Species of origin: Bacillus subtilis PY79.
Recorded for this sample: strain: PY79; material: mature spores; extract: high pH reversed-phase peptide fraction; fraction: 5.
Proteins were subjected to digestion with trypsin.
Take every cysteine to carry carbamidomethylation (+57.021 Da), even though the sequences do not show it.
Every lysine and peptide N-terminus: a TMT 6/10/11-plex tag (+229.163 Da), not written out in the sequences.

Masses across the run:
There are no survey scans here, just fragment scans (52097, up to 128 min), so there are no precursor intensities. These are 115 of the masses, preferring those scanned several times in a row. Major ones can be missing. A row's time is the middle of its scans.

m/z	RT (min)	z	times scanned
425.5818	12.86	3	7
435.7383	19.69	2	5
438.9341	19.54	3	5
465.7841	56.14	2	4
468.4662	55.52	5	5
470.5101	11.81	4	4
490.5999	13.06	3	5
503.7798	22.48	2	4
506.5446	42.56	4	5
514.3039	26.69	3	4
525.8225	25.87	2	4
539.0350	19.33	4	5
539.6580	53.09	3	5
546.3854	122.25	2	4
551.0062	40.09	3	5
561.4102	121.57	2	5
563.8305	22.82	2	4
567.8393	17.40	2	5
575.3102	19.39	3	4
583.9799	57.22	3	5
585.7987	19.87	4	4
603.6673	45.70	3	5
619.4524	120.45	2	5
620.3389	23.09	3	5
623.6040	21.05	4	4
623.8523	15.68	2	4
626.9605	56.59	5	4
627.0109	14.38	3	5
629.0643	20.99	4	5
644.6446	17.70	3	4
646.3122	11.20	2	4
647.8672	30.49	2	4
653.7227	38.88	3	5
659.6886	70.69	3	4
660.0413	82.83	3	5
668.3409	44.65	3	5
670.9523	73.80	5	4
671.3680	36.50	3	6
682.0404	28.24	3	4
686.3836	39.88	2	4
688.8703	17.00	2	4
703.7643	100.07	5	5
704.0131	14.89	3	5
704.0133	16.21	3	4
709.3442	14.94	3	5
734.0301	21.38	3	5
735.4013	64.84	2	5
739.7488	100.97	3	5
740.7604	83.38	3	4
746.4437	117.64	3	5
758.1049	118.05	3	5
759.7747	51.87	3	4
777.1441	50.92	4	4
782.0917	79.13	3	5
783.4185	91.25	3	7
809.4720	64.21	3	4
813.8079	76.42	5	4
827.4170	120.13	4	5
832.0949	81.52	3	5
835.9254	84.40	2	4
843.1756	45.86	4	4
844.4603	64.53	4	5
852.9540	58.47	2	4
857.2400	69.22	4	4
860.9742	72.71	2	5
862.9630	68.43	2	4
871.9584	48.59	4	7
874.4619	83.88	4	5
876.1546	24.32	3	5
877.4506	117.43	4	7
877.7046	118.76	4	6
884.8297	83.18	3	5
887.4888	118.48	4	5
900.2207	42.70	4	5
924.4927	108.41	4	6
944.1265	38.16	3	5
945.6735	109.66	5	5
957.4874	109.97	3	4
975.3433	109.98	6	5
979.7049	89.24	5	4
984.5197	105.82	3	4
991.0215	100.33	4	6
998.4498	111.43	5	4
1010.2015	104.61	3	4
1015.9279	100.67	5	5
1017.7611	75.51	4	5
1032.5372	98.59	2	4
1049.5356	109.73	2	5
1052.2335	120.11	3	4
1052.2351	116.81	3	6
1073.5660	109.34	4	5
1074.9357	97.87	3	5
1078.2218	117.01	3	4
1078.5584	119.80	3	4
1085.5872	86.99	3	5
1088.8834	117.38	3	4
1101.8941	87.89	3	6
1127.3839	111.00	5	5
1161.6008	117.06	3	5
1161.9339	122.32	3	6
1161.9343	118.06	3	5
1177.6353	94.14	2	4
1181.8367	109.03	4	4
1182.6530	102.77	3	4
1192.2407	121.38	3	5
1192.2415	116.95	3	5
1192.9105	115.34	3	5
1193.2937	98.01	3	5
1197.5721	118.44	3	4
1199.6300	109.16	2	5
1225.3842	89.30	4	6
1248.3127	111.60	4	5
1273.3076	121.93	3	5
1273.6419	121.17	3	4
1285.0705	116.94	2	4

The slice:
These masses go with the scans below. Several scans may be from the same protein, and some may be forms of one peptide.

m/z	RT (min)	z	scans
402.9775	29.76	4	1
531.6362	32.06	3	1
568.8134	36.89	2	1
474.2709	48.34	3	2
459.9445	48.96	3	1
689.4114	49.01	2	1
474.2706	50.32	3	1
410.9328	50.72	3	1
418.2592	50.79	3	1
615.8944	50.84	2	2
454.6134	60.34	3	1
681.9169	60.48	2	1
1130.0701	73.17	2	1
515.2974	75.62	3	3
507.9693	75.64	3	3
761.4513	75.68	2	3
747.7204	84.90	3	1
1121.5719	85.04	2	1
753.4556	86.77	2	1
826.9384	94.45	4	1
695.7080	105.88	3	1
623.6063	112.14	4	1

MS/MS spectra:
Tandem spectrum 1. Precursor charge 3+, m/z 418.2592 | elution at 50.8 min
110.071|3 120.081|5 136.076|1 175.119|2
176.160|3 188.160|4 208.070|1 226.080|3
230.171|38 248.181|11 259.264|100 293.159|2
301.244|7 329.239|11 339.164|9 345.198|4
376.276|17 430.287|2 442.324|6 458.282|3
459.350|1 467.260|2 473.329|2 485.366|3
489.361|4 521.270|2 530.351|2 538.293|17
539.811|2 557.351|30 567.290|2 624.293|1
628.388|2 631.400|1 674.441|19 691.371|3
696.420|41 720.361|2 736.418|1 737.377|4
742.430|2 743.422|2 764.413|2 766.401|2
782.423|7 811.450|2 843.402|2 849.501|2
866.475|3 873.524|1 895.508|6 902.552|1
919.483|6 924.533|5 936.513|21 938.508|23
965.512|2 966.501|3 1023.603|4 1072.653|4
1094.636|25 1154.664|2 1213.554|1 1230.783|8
Best match: unknown

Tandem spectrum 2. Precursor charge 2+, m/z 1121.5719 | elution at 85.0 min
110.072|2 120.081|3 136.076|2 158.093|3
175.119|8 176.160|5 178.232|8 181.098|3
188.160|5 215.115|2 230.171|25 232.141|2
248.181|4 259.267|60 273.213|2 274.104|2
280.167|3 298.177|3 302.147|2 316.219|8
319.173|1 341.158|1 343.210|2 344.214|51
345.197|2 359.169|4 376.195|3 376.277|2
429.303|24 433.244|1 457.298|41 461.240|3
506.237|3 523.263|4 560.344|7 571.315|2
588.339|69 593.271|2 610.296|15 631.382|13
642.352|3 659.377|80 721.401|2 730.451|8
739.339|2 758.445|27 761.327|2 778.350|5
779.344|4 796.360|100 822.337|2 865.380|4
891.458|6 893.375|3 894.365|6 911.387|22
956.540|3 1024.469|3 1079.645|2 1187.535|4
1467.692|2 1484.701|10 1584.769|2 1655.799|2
Best match: NIMAVPTVYLN(deam)GESFGSGR
Reliability: 0.99
From: NADH dehydrogenase (ahpF, P42974)
Matched peaks: 120.081 = imm F, 136.076 = imm Y, 158.093 = y(1)-NH3, 175.119 = y(1), 215.115 = y(2)-NH3, 230.171 = cleaved tag, 232.141 = y(2), 274.104 = int GES, 280.167 = int VPT-H2O, 298.177 = int VPT, 302.147 = y(3)-NH3, 316.219 = a(1), 319.173 = y(3), 344.214 = b(1), 359.169 = y(4)-NH3, 376.195 = y(4), 429.303 = a(2), 457.298 = b(2), 461.240 = int PTVY, 506.237 = y(5)-NH3, 523.263 = y(5), 560.344 = a(3), 571.315 = b(3)-NH3, 588.339 = b(3), 593.271 = y(6)-NH3, 610.296 = y(6), 631.382 = a(4), 642.352 = b(4)-NH3, 659.377 = b(4), 730.451 = a(5), 739.339 = y(7), 758.445 = b(5), 778.350 = y(8)-H2O, 796.360 = y(8), 893.375 = y(9)-H2O, 894.365 = y(9)-NH3, 911.387 = y(9), 956.540 = b(7), 1024.469 = y(10), 1187.535 = y(11), 1484.701 = y(14)

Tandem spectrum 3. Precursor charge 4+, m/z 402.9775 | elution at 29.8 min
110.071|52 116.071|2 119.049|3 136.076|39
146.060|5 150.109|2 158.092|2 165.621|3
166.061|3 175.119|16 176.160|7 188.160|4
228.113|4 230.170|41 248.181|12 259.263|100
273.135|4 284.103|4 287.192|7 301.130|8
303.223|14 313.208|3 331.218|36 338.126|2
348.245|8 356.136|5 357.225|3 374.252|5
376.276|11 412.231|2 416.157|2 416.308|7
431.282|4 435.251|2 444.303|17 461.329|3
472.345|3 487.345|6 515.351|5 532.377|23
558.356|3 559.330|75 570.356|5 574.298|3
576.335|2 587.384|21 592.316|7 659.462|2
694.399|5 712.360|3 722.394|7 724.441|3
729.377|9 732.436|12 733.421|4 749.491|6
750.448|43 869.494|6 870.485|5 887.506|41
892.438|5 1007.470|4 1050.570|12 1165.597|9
Best match: TIDYHW(diox)KR
Reliability: 0.90
From: Spore coat protein B (cotB, P07789)
Matched peaks: 110.071 = imm H, 136.076 = imm Y, 158.092 = y(1)-NH3, 175.119 = y(1), 230.170 = cleaved tag, 273.135 = int YH-CO, 301.130 = int YH, 303.223 = a(1), 331.218 = b(1), 356.136 = int HW(diox), 416.157 = int DYH, 416.308 = a(2), 444.303 = b(2), 515.351 = y(2)-NH3, 532.377 = y(2), 559.330 = b(3), 574.298 = y(6)-H2O(2+), 576.335 = int W(diox)K, 694.399 = a(4), 722.394 = b(4), 732.436 = y(3)-H2O, 733.421 = y(3)-NH3, 750.448 = y(3), 869.494 = y(4)-H2O, 870.485 = y(4)-NH3, 887.506 = y(4), 1050.570 = y(5), 1165.597 = y(6)

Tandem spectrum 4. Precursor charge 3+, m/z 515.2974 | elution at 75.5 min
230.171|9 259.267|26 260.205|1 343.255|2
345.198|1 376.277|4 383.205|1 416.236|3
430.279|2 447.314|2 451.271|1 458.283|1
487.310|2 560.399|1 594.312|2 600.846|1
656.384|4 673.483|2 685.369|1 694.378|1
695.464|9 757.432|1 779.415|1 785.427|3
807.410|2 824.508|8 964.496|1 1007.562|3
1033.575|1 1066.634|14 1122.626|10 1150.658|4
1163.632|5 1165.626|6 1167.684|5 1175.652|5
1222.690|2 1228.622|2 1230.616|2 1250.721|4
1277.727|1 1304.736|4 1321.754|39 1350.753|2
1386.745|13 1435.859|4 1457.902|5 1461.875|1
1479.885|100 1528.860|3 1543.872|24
Best match: M(ox)TLEEILAK + a sodium ion in place of a proton (+21.982 Da) (site open)
Reliability: 0.40
From: NADH dehydrogenase (ahpF, P42974), if the peptide is right
Matched peaks: 230.171 = cleaved tag, 376.277 = y(1), 447.314 = y(2), 560.399 = y(3), 656.384 = b(4)-CH4SO, 673.483 = y(4), 807.410 = b(5)-CH4SO, 824.508 = y(5), 1033.575 = b(7)-CH4SO, 1066.634 = y(7), 1150.658 = y(8)-NH3, 1167.684 = y(8)

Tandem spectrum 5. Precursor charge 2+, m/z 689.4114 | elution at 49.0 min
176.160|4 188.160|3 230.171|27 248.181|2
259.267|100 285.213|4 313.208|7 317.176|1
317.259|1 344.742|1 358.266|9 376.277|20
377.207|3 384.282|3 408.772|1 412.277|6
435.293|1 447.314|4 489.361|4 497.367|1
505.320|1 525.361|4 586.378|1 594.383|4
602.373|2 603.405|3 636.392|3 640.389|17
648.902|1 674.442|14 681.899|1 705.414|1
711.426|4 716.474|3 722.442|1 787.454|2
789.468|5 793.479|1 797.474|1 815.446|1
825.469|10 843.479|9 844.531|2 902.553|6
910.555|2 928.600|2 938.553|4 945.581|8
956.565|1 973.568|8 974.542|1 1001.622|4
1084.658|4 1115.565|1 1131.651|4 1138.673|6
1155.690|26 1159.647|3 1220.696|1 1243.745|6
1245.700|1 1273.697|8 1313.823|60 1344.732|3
Best match: M(ox)VLDANIK
Reliability: 0.90
From: NADH dehydrogenase (ahpF, P42974)
Matched peaks: 230.171 = cleaved tag, 358.266 = y(1)-H2O, 376.277 = y(1), 377.207 = b(1), 412.277 = b(2)-CH4SO, 489.361 = y(2), 525.361 = b(3)-CH4SO, 586.378 = y(3)-NH3, 603.405 = y(3), 640.389 = b(4)-CH4SO, 674.442 = y(4), 711.426 = b(5)-CH4SO, 789.468 = y(5), 825.469 = b(6)-CH4SO, 902.553 = y(6), 938.553 = b(7)-CH4SO, 1001.622 = y(7)
Likely also present: KEQEWNAQFAK (3+, m/z 689.39): 447.314 = y(2), 594.383 = y(3), 716.474 = b(2), 722.442 = y(4), 793.479 = y(5), 844.531 = b(3), 973.568 = b(4), 1159.647 = b(5), 1273.697 = b(6), 1344.732 = b(7)

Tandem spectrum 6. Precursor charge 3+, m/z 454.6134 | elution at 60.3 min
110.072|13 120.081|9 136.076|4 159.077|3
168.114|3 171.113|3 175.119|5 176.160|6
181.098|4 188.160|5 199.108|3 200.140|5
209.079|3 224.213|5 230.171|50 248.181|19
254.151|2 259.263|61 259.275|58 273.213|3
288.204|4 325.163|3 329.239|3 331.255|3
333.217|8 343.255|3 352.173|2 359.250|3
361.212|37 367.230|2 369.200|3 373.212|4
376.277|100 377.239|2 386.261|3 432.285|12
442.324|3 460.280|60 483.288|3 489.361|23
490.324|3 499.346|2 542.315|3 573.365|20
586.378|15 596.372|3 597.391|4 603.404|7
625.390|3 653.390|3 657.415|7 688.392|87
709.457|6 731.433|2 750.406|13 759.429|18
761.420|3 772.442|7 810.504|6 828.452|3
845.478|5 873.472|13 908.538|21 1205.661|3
Against scan 5, the neutral mass is about 15.99 Da lighter. Shared peaks include that scan's y(1), y(2) and y(3). Moved by the same mass: that scan's b(1) to 361.212.
Best match: MVLDANIK
Reliability: 0.99
From: NADH dehydrogenase (ahpF, P42974)
Matched peaks: 230.171 = cleaved tag, 333.217 = a(1), 359.250 = y(1)-NH3, 361.212 = b(1), 376.277 = y(1), 432.285 = a(2), 460.280 = b(2), 489.361 = y(2), 573.365 = b(3), 586.378 = y(3)-NH3, 603.404 = y(3), 657.415 = y(4)-NH3, 688.392 = b(4), 731.433 = a(5), 759.429 = b(5), 772.442 = y(5)-NH3, 845.478 = a(6), 873.472 = b(6)

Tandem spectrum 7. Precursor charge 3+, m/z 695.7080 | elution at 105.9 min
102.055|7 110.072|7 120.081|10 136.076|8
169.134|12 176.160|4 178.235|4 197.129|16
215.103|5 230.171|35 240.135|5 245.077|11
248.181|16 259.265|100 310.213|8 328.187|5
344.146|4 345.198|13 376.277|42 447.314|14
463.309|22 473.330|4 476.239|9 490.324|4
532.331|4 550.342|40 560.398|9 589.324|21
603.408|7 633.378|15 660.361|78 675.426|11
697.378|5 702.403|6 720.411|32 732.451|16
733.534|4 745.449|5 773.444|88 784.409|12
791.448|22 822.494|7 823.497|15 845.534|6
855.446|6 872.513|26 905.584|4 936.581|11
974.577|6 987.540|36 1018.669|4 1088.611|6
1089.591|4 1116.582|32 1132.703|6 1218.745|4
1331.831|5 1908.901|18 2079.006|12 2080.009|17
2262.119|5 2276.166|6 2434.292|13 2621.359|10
Best match: DMLALVDELASM(ox)SSK selected as M+1
Reliability: 0.99
From: NADH dehydrogenase (ahpF, P42974)
Matched peaks: 102.055 = imm E, 215.103 = int VD, 230.171 = cleaved tag, 245.077 = int DE, 328.187 = int LVD, 344.146 = int VDE, 345.198 = b(1), 376.277 = y(1), 463.309 = y(2), 476.239 = b(2), 532.331 = y(3)-H2O, 550.342 = y(3), 589.324 = b(3), 633.378 = y(4)-CH4SO, 660.361 = b(4), 697.378 = y(4), 720.411 = y(5)-CH4SO, 745.449 = a(5), 773.444 = b(5), 784.409 = y(5), 791.448 = y(6)-CH4SO, 855.446 = y(6), 872.513 = b(6), 987.540 = b(7), 1116.582 = b(8)

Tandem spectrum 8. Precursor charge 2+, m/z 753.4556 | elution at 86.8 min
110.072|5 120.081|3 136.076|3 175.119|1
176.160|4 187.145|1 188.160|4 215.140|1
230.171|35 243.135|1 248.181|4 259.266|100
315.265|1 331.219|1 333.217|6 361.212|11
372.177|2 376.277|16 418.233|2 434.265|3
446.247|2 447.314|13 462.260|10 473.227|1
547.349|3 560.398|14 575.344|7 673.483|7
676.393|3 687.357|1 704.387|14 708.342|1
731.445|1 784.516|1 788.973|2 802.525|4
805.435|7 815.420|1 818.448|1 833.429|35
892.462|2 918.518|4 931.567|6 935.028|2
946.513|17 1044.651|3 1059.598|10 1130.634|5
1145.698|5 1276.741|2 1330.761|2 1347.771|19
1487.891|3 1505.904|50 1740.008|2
Best match: MTLEEILAK
Reliability: 0.99
From: NADH dehydrogenase (ahpF, P42974)
Matched peaks: 187.145 = int TL-CO, 215.140 = int TL, 230.171 = cleaved tag, 243.135 = int LE, 333.217 = a(1), 361.212 = b(1), 372.177 = int LEE, 376.277 = y(1), 434.265 = a(2), 447.314 = y(2), 462.260 = b(2), 473.227 = int TLEE, 547.349 = a(3), 560.398 = y(3), 575.344 = b(3), 673.483 = y(4), 676.393 = a(4), 704.387 = b(4), 784.516 = y(5)-H2O, 802.525 = y(5), 805.435 = a(5), 815.420 = b(5)-H2O, 833.429 = b(5), 918.518 = a(6), 931.567 = y(6), 946.513 = b(6), 1044.651 = y(7), 1059.598 = b(7), 1130.634 = b(8), 1145.698 = y(8), 1505.904 = prec

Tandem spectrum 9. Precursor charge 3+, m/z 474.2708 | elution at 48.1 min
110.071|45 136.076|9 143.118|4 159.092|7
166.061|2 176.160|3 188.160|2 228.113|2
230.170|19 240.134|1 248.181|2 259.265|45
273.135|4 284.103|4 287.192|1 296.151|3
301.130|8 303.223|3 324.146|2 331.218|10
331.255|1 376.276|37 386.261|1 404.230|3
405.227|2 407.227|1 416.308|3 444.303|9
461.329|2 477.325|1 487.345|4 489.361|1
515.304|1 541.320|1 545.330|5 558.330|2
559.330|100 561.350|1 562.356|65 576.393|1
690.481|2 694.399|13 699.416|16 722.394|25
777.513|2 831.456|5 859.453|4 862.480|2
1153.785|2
Against scan 3, the neutral mass is about 188.09 Da lighter. The peaks in common include that scan's b(1), b(2), b(3) and b(4). Moved by the same mass: that scan's y(3) to 562.356 (y(2) here), y(4) to 699.416 (y(3) here), y(5) to 862.480 (y(4) here).
Best match: TIDYHWK
Reliability: 0.99
From: Spore coat protein B (cotB, P07789)
Matched peaks: 110.071 = imm H, 136.076 = imm Y, 159.092 = imm W, 230.170 = cleaved tag, 273.135 = int YH-CO, 296.151 = int HW-CO, 301.130 = int YH, 303.223 = a(1), 324.146 = int HW, 331.218 = b(1), 376.276 = y(1), 416.308 = a(2), 444.303 = b(2), 541.320 = b(3)-H2O, 545.330 = y(2)-NH3, 559.330 = b(3), 562.356 = y(2), 694.399 = a(4), 699.416 = y(3), 722.394 = b(4), 831.456 = a(5), 859.453 = b(5), 862.480 = y(4)

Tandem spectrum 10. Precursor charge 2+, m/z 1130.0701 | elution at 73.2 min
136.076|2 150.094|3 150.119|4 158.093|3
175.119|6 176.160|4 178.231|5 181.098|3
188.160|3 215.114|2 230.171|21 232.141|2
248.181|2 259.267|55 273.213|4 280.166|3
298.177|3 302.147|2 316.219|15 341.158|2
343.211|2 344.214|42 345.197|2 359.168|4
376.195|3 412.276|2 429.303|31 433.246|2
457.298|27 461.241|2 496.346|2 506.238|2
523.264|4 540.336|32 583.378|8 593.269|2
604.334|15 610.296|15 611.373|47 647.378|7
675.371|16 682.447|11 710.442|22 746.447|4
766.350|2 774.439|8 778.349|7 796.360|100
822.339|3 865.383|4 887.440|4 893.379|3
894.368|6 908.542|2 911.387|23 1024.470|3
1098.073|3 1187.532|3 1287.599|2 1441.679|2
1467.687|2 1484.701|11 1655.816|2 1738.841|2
Best match: NIM(ox)AVPTVYLN(deam)GESFGSGR selected as M+1
Reliability: 0.90
From: NADH dehydrogenase (ahpF, P42974)
Matched peaks: 136.076 = imm Y, 158.093 = y(1)-NH3, 175.119 = y(1), 215.114 = y(2)-NH3, 230.171 = cleaved tag, 232.141 = y(2), 280.166 = int VPT-H2O, 298.177 = int VPT, 302.147 = y(3)-NH3, 316.219 = a(1), 344.214 = b(1), 359.168 = y(4)-NH3, 376.195 = y(4), 429.303 = a(2), 457.298 = b(2), 461.241 = int PTVY, 506.238 = y(5)-NH3, 523.264 = y(5), 540.336 = b(3)-CH4SO, 593.269 = y(6)-NH3, 604.334 = b(3), 610.296 = y(6), 611.373 = b(4)-CH4SO, 647.378 = a(4), 675.371 = b(4), 710.442 = b(5)-CH4SO, 746.447 = a(5), 774.439 = b(5), 778.349 = y(8)-H2O, 796.360 = y(8), 893.379 = y(9)-H2O, 894.368 = y(9)-NH3, 908.542 = b(7)-CH4SO, 911.387 = y(9), 1024.470 = y(10), 1187.532 = y(11), 1467.687 = y(14)-NH3, 1484.701 = y(14)

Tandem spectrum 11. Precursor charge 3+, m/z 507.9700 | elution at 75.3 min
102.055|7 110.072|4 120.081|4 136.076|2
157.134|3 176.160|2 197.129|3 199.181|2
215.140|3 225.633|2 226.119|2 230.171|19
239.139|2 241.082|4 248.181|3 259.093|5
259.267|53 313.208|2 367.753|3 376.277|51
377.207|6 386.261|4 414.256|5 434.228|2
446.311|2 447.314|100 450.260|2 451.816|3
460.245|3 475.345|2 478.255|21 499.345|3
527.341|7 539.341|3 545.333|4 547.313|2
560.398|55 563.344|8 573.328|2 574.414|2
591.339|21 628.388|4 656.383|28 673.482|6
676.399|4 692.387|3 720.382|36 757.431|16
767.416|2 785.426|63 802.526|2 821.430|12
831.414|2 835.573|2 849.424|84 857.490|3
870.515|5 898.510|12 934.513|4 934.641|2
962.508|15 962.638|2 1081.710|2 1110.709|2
Compared with scan 8, the neutral mass is about 15.99 Da heavier. The peaks in common include scan 8's y(1), y(2), y(3), y(4) and y(5). Moved by the same mass: scan 8's b(1) to 377.207, b(2) to 478.255, b(3) to 591.339, b(4) to 720.382, b(5) to 849.424.
Best match: M(ox)TLEEILAK
Reliability: 0.99
From: NADH dehydrogenase (ahpF, P42974)
Matched peaks: 102.055 = imm E, 197.129 = int TL-H2O, 215.140 = int TL, 230.171 = cleaved tag, 241.082 = int EE-H2O, 259.093 = int EE, 376.277 = y(1), 377.207 = b(1), 414.256 = b(2)-CH4SO, 447.314 = y(2), 450.260 = a(2), 460.245 = b(2)-H2O, 478.255 = b(2), 527.341 = b(3)-CH4SO, 560.398 = y(3), 563.344 = a(3), 573.328 = b(3)-H2O, 591.339 = b(3), 656.383 = b(4)-CH4SO, 673.482 = y(4), 692.387 = a(4), 720.382 = b(4), 785.426 = b(5)-CH4SO, 802.526 = y(5), 821.430 = a(5), 831.414 = b(5)-H2O, 849.424 = b(5), 898.510 = b(6)-CH4SO, 934.513 = a(6), 962.508 = b(6)

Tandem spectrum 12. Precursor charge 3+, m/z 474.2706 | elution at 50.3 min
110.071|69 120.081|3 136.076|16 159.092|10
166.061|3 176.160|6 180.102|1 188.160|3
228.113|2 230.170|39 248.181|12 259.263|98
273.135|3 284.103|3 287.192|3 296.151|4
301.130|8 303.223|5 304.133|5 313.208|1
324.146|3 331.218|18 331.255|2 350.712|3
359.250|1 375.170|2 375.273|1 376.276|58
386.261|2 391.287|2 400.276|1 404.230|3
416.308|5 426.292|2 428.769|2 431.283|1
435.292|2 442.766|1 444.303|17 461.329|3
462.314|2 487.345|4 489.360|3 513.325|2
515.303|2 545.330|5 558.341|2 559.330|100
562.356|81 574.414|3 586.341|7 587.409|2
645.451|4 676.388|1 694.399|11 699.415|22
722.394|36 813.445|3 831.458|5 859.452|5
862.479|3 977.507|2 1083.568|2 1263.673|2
The same precursor as scan 9, but 2 min later. The peaks in common include that scan's b(2), b(3), b(4), b(5), y(1), y(2), y(3) and y(4).
Best match: TIDYHWK
Reliability: 0.99
From: Spore coat protein B (cotB, P07789)
Matched peaks: 110.071 = imm H, 136.076 = imm Y, 159.092 = imm W, 230.170 = cleaved tag, 273.135 = int YH-CO, 296.151 = int HW-CO, 301.130 = int YH, 303.223 = a(1), 324.146 = int HW, 331.218 = b(1), 359.250 = y(1)-NH3, 376.276 = y(1), 416.308 = a(2), 426.292 = b(2)-H2O, 444.303 = b(2), 545.330 = y(2)-NH3, 559.330 = b(3), 562.356 = y(2), 694.399 = a(4), 699.415 = y(3), 722.394 = b(4), 831.458 = a(5), 859.452 = b(5), 862.479 = y(4), 977.507 = y(5)

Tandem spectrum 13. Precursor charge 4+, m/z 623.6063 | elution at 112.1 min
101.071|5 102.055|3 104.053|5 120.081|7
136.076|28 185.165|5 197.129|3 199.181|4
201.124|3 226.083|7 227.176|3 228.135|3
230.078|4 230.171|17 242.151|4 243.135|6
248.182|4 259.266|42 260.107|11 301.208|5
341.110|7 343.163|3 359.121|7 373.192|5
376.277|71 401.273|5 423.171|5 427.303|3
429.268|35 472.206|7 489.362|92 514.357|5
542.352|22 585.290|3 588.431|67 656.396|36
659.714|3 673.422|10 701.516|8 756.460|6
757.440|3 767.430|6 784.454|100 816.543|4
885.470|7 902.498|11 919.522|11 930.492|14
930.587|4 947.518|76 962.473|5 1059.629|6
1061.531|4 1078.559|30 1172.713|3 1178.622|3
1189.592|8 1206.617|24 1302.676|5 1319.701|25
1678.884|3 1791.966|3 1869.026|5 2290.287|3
Best match: AQLNQYMQLIENDIVLK
Reliability: 0.99
From: NADH dehydrogenase (ahpF, P42974)
Matched peaks: 101.071 = imm Q, 102.055 = imm E, 104.053 = imm M, 136.076 = imm Y, 199.181 = int LI-CO, 227.176 = int LI, 228.135 = int LN, 230.078 = int ND, 230.171 = cleaved tag, 242.151 = int QL, 243.135 = int IE, 260.107 = int MQ, 301.208 = b(1), 341.110 = int END-H2O, 343.163 = int NDI, 359.121 = int END, 373.192 = int MQL, 376.277 = y(1), 401.273 = a(2), 423.171 = int QYM, 429.268 = b(2), 472.206 = int IEND, 489.362 = y(2), 514.357 = a(3), 542.352 = b(3), 588.431 = y(3), 656.396 = b(4), 701.516 = y(4), 756.460 = a(5), 767.430 = b(5)-NH3, 784.454 = b(5), 816.543 = y(5), 919.522 = a(6), 930.492 = b(6)-NH3, 930.587 = y(6), 947.518 = b(6), 1059.629 = y(7), 1061.531 = b(7)-NH3, 1078.559 = b(7), 1172.713 = y(8), 1178.622 = a(8), 1189.592 = b(8)-NH3, 1206.617 = b(8), 1302.676 = b(9)-NH3, 1319.701 = b(9)

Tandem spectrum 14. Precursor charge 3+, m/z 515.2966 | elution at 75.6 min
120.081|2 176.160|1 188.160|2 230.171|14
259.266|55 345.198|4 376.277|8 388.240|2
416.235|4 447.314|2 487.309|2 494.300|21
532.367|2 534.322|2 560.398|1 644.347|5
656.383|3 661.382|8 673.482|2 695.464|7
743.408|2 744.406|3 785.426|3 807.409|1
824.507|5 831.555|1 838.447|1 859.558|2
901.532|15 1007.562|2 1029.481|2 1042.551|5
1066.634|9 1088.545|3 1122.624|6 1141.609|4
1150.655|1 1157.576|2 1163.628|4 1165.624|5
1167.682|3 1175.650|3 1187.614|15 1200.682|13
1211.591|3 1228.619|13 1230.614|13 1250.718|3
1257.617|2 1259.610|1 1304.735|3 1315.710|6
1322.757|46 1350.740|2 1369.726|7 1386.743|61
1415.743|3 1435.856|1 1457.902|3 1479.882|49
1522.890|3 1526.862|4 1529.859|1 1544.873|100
Best match: M(ox)TLEEILAK plus a sodium ion in place of a proton (+21.982 Da), site not determined
Reliability: 0.40
From: NADH dehydrogenase (ahpF, P42974), if the peptide is right
Matched peaks: 230.171 = cleaved tag, 376.277 = y(1), 447.314 = y(2), 560.398 = y(3), 656.383 = b(4)-CH4SO, 673.482 = y(4), 807.409 = b(5)-CH4SO, 824.507 = y(5), 1066.634 = y(7), 1150.655 = y(8)-NH3, 1167.682 = y(8)

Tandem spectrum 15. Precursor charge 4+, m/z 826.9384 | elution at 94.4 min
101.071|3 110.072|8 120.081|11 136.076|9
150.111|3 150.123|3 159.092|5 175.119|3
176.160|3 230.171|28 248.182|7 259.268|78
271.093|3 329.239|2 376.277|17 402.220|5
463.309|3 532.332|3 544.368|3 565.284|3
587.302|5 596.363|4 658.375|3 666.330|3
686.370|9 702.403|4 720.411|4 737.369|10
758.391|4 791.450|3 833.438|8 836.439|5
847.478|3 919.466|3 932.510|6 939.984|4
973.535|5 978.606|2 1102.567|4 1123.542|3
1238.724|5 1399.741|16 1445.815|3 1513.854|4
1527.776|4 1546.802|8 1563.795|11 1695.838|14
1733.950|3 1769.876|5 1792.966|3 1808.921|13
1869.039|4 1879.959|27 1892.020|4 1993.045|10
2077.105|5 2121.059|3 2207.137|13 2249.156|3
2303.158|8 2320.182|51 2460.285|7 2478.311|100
Best match: VSAGEDDTSKDMLALVDELASM(ox)SSK selected as M+2
Reliability: 0.60
From: NADH dehydrogenase (ahpF, P42974), if the peptide is right
Matched peaks: 230.171 = cleaved tag, 329.239 = b(1), 376.277 = y(1), 463.309 = y(2), 532.332 = y(3)-H2O, 720.411 = y(5)-CH4SO, 791.450 = y(6)-CH4SO, 919.466 = y(15)-NH3(2+), 939.984 = b(14)(2+), 1563.795 = b(11)

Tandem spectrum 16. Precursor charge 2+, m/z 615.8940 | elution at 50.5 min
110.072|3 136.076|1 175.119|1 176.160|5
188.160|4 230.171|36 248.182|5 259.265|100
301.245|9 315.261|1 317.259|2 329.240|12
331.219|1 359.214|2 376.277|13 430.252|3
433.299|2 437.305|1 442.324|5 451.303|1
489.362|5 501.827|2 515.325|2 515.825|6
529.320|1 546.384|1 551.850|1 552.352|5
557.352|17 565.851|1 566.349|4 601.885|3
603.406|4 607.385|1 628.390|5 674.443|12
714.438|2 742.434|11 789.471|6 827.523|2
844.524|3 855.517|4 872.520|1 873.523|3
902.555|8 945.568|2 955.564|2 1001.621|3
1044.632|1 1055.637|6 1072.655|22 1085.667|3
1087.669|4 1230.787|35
Against scan 6, the neutral mass is about 131.04 Da lighter. Recurring here: scan 6's y(1), y(2) and y(3). Shifted by that mass: scan 6's b(2) to 329.240 (b(1) here), b(3) to 442.324 (b(2) here), b(4) to 557.352 (b(3) here), b(5) to 628.390 (b(4) here), b(6) to 742.434 (b(5) here).
Best match: VLDANIK
Reliability: 0.99
From: NADH dehydrogenase (ahpF, P42974)
Matched peaks: 230.171 = cleaved tag, 301.245 = a(1), 329.240 = b(1), 376.277 = y(1), 442.324 = b(2), 489.362 = y(2), 557.352 = b(3), 603.406 = y(3), 607.385 = prec-NH3(2+), 628.390 = b(4), 674.443 = y(4), 714.438 = a(5), 742.434 = b(5), 789.471 = y(5), 827.523 = a(6), 855.517 = b(6), 902.555 = y(6), 1230.787 = prec

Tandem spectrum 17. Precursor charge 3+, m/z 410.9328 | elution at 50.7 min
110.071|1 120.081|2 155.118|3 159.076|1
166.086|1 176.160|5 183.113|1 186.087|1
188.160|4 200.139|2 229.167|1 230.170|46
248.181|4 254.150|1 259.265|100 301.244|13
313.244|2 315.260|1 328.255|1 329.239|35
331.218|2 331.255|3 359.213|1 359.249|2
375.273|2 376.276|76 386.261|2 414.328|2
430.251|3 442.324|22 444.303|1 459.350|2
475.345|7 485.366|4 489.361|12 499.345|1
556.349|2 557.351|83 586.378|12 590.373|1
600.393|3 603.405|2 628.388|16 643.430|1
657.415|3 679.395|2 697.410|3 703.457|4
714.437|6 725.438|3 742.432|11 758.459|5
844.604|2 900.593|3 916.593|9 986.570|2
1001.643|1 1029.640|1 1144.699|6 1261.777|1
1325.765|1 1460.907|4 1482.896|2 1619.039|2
The same neutral mass as scan 16, in a different charge state and at about the same time. The peaks in common include scan 16's b(1), b(2), b(3), b(4), b(5), y(1), y(2) and y(3).
Best match: VLDANIK
Reliability: 0.99
From: NADH dehydrogenase (ahpF, P42974)
Matched peaks: 186.087 = int AN, 230.170 = cleaved tag, 301.244 = a(1), 329.239 = b(1), 359.249 = y(1)-NH3, 376.276 = y(1), 414.328 = a(2), 442.324 = b(2), 489.361 = y(2), 557.351 = b(3), 586.378 = y(3)-NH3, 600.393 = a(4), 603.405 = y(3), 628.388 = b(4), 657.415 = y(4)-NH3, 714.437 = a(5), 742.432 = b(5)

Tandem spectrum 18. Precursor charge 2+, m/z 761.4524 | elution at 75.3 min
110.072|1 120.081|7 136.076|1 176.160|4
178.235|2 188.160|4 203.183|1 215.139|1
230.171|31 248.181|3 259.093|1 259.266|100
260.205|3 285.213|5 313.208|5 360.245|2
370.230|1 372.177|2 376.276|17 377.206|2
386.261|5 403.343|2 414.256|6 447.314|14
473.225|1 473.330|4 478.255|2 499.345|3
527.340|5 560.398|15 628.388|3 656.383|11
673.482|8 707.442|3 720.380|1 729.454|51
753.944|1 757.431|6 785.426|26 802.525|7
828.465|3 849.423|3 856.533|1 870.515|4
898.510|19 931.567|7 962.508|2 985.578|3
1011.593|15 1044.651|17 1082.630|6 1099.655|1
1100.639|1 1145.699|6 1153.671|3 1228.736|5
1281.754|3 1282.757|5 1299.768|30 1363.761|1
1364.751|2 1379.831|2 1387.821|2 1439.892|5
The same neutral mass as scan 11, at another charge and at about the same time. The peaks in common include that scan's b(4), b(5), b(6), y(1), y(2), y(3), y(4) and y(5).
Best match: M(ox)TLEEILAK
Reliability: 0.99
From: NADH dehydrogenase (ahpF, P42974)
Matched peaks: 230.171 = cleaved tag, 376.276 = y(1), 377.206 = b(1), 414.256 = b(2)-CH4SO, 447.314 = y(2), 478.255 = b(2), 527.340 = b(3)-CH4SO, 560.398 = y(3), 656.383 = b(4)-CH4SO, 673.482 = y(4), 720.380 = b(4), 729.454 = prec-CH4SO(2+), 785.426 = b(5)-CH4SO, 802.525 = y(5), 849.423 = b(5), 898.510 = b(6)-CH4SO, 931.567 = y(6), 962.508 = b(6), 1011.593 = b(7)-CH4SO, 1044.651 = y(7), 1082.630 = b(8)-CH4SO, 1145.699 = y(8)

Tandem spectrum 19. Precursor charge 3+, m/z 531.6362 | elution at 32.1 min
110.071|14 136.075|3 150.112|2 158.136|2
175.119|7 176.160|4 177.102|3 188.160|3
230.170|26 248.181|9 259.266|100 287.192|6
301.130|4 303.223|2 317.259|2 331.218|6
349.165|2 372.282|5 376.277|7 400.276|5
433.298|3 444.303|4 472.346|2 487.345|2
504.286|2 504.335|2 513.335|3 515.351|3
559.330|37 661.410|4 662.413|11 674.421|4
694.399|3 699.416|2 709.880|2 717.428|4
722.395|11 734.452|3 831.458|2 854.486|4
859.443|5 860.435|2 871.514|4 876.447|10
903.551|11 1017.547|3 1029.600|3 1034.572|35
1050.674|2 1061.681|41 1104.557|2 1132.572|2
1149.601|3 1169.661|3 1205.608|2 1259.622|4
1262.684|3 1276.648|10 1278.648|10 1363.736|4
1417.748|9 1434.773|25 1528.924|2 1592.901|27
Against scan 3, the neutral mass is about 15.99 Da lighter. Recurring here: scan 3's b(1), b(2), b(3), b(4) and y(1). Shifted by that mass: that scan's y(3) to 734.452, y(4) to 871.514, y(5) to 1034.572, y(6) to 1149.601.
Best match: TIDYHW(ox)KR
Reliability: 0.90
From: Spore coat protein B (cotB, P07789)
Matched peaks: 110.071 = imm H, 136.075 = imm Y, 175.119 = y(1), 230.170 = cleaved tag, 303.223 = a(1), 331.218 = b(1), 444.303 = b(2), 515.351 = y(2)-NH3, 559.330 = b(3), 694.399 = a(4), 717.428 = y(3)-NH3, 722.395 = b(4), 734.452 = y(3), 831.458 = a(5), 854.486 = y(4)-NH3, 859.443 = b(5), 871.514 = y(4), 1017.547 = y(5)-NH3, 1034.572 = y(5), 1132.572 = y(6)-NH3, 1149.601 = y(6), 1262.684 = y(7), 1592.901 = prec

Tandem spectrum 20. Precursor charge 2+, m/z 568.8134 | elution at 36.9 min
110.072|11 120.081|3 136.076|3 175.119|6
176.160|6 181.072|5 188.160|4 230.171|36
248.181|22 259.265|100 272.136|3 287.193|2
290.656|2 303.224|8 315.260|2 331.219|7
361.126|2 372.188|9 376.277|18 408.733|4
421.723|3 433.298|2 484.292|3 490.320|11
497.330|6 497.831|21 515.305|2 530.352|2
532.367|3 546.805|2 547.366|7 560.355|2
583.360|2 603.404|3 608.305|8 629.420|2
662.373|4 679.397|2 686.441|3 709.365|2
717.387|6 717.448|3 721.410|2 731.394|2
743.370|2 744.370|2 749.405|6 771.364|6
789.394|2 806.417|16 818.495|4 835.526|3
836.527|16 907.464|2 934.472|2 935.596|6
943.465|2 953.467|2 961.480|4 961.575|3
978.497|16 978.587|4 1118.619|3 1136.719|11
Best match: TPSFSVNR
Reliability: 0.90
From: NADH dehydrogenase (ahpF, P42974)
Matched peaks: 120.081 = imm F, 175.119 = y(1), 230.171 = cleaved tag, 272.136 = y(2)-NH3, 303.224 = a(1), 331.219 = b(1), 515.305 = b(3), 662.373 = b(4), 709.365 = y(6), 721.410 = a(5), 731.394 = b(5)-H2O, 749.405 = b(5), 789.394 = y(7)-NH3, 806.417 = y(7)

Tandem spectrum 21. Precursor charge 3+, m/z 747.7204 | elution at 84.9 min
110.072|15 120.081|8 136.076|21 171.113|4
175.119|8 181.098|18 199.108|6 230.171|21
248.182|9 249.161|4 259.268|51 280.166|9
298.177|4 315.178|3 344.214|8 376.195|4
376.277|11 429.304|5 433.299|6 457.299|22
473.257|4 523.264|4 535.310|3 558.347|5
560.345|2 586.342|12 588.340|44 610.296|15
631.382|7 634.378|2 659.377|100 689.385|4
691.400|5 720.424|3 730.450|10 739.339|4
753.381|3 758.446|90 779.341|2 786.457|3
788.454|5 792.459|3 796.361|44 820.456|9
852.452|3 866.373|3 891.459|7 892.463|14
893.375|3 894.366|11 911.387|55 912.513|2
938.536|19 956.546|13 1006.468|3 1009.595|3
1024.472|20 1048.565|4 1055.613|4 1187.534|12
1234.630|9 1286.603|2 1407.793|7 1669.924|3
Relative to scan 2, this peptide measures about 0.99 Da lighter. Shared peaks include scan 2's b(5), b(7), y(1), y(4), y(5), y(6), y(7) and y(8).
Best match: NIMAVPTVYLNGESFGSGR
Reliability: 0.99
From: NADH dehydrogenase (ahpF, P42974)
Matched peaks: 120.081 = imm F, 136.076 = imm Y, 171.113 = int AV, 175.119 = y(1), 181.098 = int PT-H2O, 199.108 = int PT, 230.171 = cleaved tag, 280.166 = int VPT-H2O, 298.177 = int VPT, 344.214 = b(1), 376.195 = y(4), 429.304 = a(2), 457.299 = b(2), 523.264 = y(5), 560.345 = a(3), 588.340 = b(3), 610.296 = y(6), 631.382 = a(4), 659.377 = b(4), 730.450 = a(5), 739.339 = y(7), 758.446 = b(5), 779.341 = y(8)-NH3, 796.361 = y(8), 893.375 = y(9)-NH3, 938.536 = b(7)-H2O, 956.546 = b(7), 1006.468 = y(10)-NH3, 1055.613 = b(8)

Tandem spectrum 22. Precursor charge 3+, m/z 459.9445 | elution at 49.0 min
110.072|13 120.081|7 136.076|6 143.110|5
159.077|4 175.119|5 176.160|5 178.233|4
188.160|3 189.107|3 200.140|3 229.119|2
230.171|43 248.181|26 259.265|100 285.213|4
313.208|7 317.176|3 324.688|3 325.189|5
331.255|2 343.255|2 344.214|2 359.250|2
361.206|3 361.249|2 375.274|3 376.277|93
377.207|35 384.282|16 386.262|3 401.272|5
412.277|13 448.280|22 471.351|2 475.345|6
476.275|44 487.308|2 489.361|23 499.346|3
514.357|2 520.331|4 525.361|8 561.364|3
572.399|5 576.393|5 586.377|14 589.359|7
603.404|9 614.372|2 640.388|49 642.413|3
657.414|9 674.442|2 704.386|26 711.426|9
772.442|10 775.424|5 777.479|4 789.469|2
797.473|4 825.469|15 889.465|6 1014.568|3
The same neutral mass as scan 5, in a different charge state and at about the same time. Shared peaks include scan 5's b(1), y(1), y(2), y(3), y(4) and y(5).
Best match: M(ox)VLDANIK
Reliability: 0.99
From: NADH dehydrogenase (ahpF, P42974)
Matched peaks: 229.119 = int LD, 230.171 = cleaved tag, 359.250 = y(1)-NH3, 376.277 = y(1), 377.207 = b(1), 412.277 = b(2)-CH4SO, 448.280 = a(2), 471.351 = y(2)-H2O, 476.275 = b(2), 489.361 = y(2), 525.361 = b(3)-CH4SO, 561.364 = a(3), 586.377 = y(3)-NH3, 589.359 = b(3), 603.404 = y(3), 640.388 = b(4)-CH4SO, 657.414 = y(4)-NH3, 674.442 = y(4), 704.386 = b(4), 711.426 = b(5)-CH4SO, 772.442 = y(5)-NH3, 775.424 = b(5), 789.469 = y(5), 825.469 = b(6)-CH4SO, 889.465 = b(6)

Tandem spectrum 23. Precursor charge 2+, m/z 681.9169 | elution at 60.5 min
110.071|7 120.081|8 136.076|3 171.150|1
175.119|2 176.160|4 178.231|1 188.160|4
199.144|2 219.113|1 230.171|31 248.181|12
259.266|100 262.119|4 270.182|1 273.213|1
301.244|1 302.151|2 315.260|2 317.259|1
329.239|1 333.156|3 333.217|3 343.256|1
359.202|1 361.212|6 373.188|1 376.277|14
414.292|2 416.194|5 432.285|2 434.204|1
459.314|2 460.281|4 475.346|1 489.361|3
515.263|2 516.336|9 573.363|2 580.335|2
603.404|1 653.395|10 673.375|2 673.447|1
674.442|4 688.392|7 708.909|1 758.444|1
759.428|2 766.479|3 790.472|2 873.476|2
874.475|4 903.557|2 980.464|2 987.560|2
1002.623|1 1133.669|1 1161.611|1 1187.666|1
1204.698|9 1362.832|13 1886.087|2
Best match: MVLDANIK selected as M+1
Reliability: 0.90
From: NADH dehydrogenase (ahpF, P42974)
Matched peaks: 230.171 = cleaved tag, 333.217 = a(1), 361.212 = b(1), 376.277 = y(1), 432.285 = a(2), 460.281 = b(2), 489.361 = y(2), 573.363 = b(3), 603.404 = y(3), 674.442 = y(4), 688.392 = b(4), 759.428 = b(5), 873.476 = b(6), 874.475 = b(6)+i

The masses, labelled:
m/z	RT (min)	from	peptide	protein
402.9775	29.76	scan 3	TIDYHW(diox)KR	cotB
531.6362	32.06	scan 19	TIDYHW(ox)KR	cotB
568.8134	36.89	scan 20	TPSFSVNR	ahpF
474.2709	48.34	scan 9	TIDYHWK	cotB
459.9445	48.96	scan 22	M(ox)VLDANIK	ahpF
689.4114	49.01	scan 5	M(ox)VLDANIK	ahpF
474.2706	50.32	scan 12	TIDYHWK	cotB
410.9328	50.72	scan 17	VLDANIK	ahpF
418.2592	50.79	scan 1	unknown	-
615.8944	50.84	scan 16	VLDANIK	ahpF
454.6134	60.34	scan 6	MVLDANIK	ahpF
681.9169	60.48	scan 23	MVLDANIK selected as M+1	ahpF
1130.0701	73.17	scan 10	NIM(ox)AVPTVYLN(deam)GESFGSGR selected as M+1	ahpF
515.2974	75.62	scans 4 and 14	M(ox)TLEEILAK, carrying a sodium ion in place of a proton (+21.982 Da) at an undetermined site (only a guess)	ahpF, if the peptide is right
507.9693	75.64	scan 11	M(ox)TLEEILAK	ahpF
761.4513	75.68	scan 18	M(ox)TLEEILAK	ahpF
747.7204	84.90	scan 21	NIMAVPTVYLNGESFGSGR	ahpF
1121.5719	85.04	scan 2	NIMAVPTVYLN(deam)GESFGSGR	ahpF
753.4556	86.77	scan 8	MTLEEILAK	ahpF
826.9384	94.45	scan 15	VSAGEDDTSKDMLALVDELASM(ox)SSK selected as M+2 (uncertain)	ahpF, if the peptide is right
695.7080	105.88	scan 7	DMLALVDELASM(ox)SSK selected as M+1	ahpF
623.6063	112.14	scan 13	AQLNQYMQLIENDIVLK	ahpF

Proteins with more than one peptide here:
- Scans 2, 5, 6, 7, 8, 10, 11, 13, 16, 17, 18, 20, 21, 22 and 23: 7 peptides of NADH dehydrogenase (ahpF, P42974). These scans cover residues 1-25, 36-50, 61-68 and 166-193 of its 509 residues. Scans 4, 14 and 15 may belong here too.
- Scans 3, 9, 12 and 19: 2 peptides of Spore coat protein B (cotB, P07789). These scans cover residues 371-378 of its 380 residues.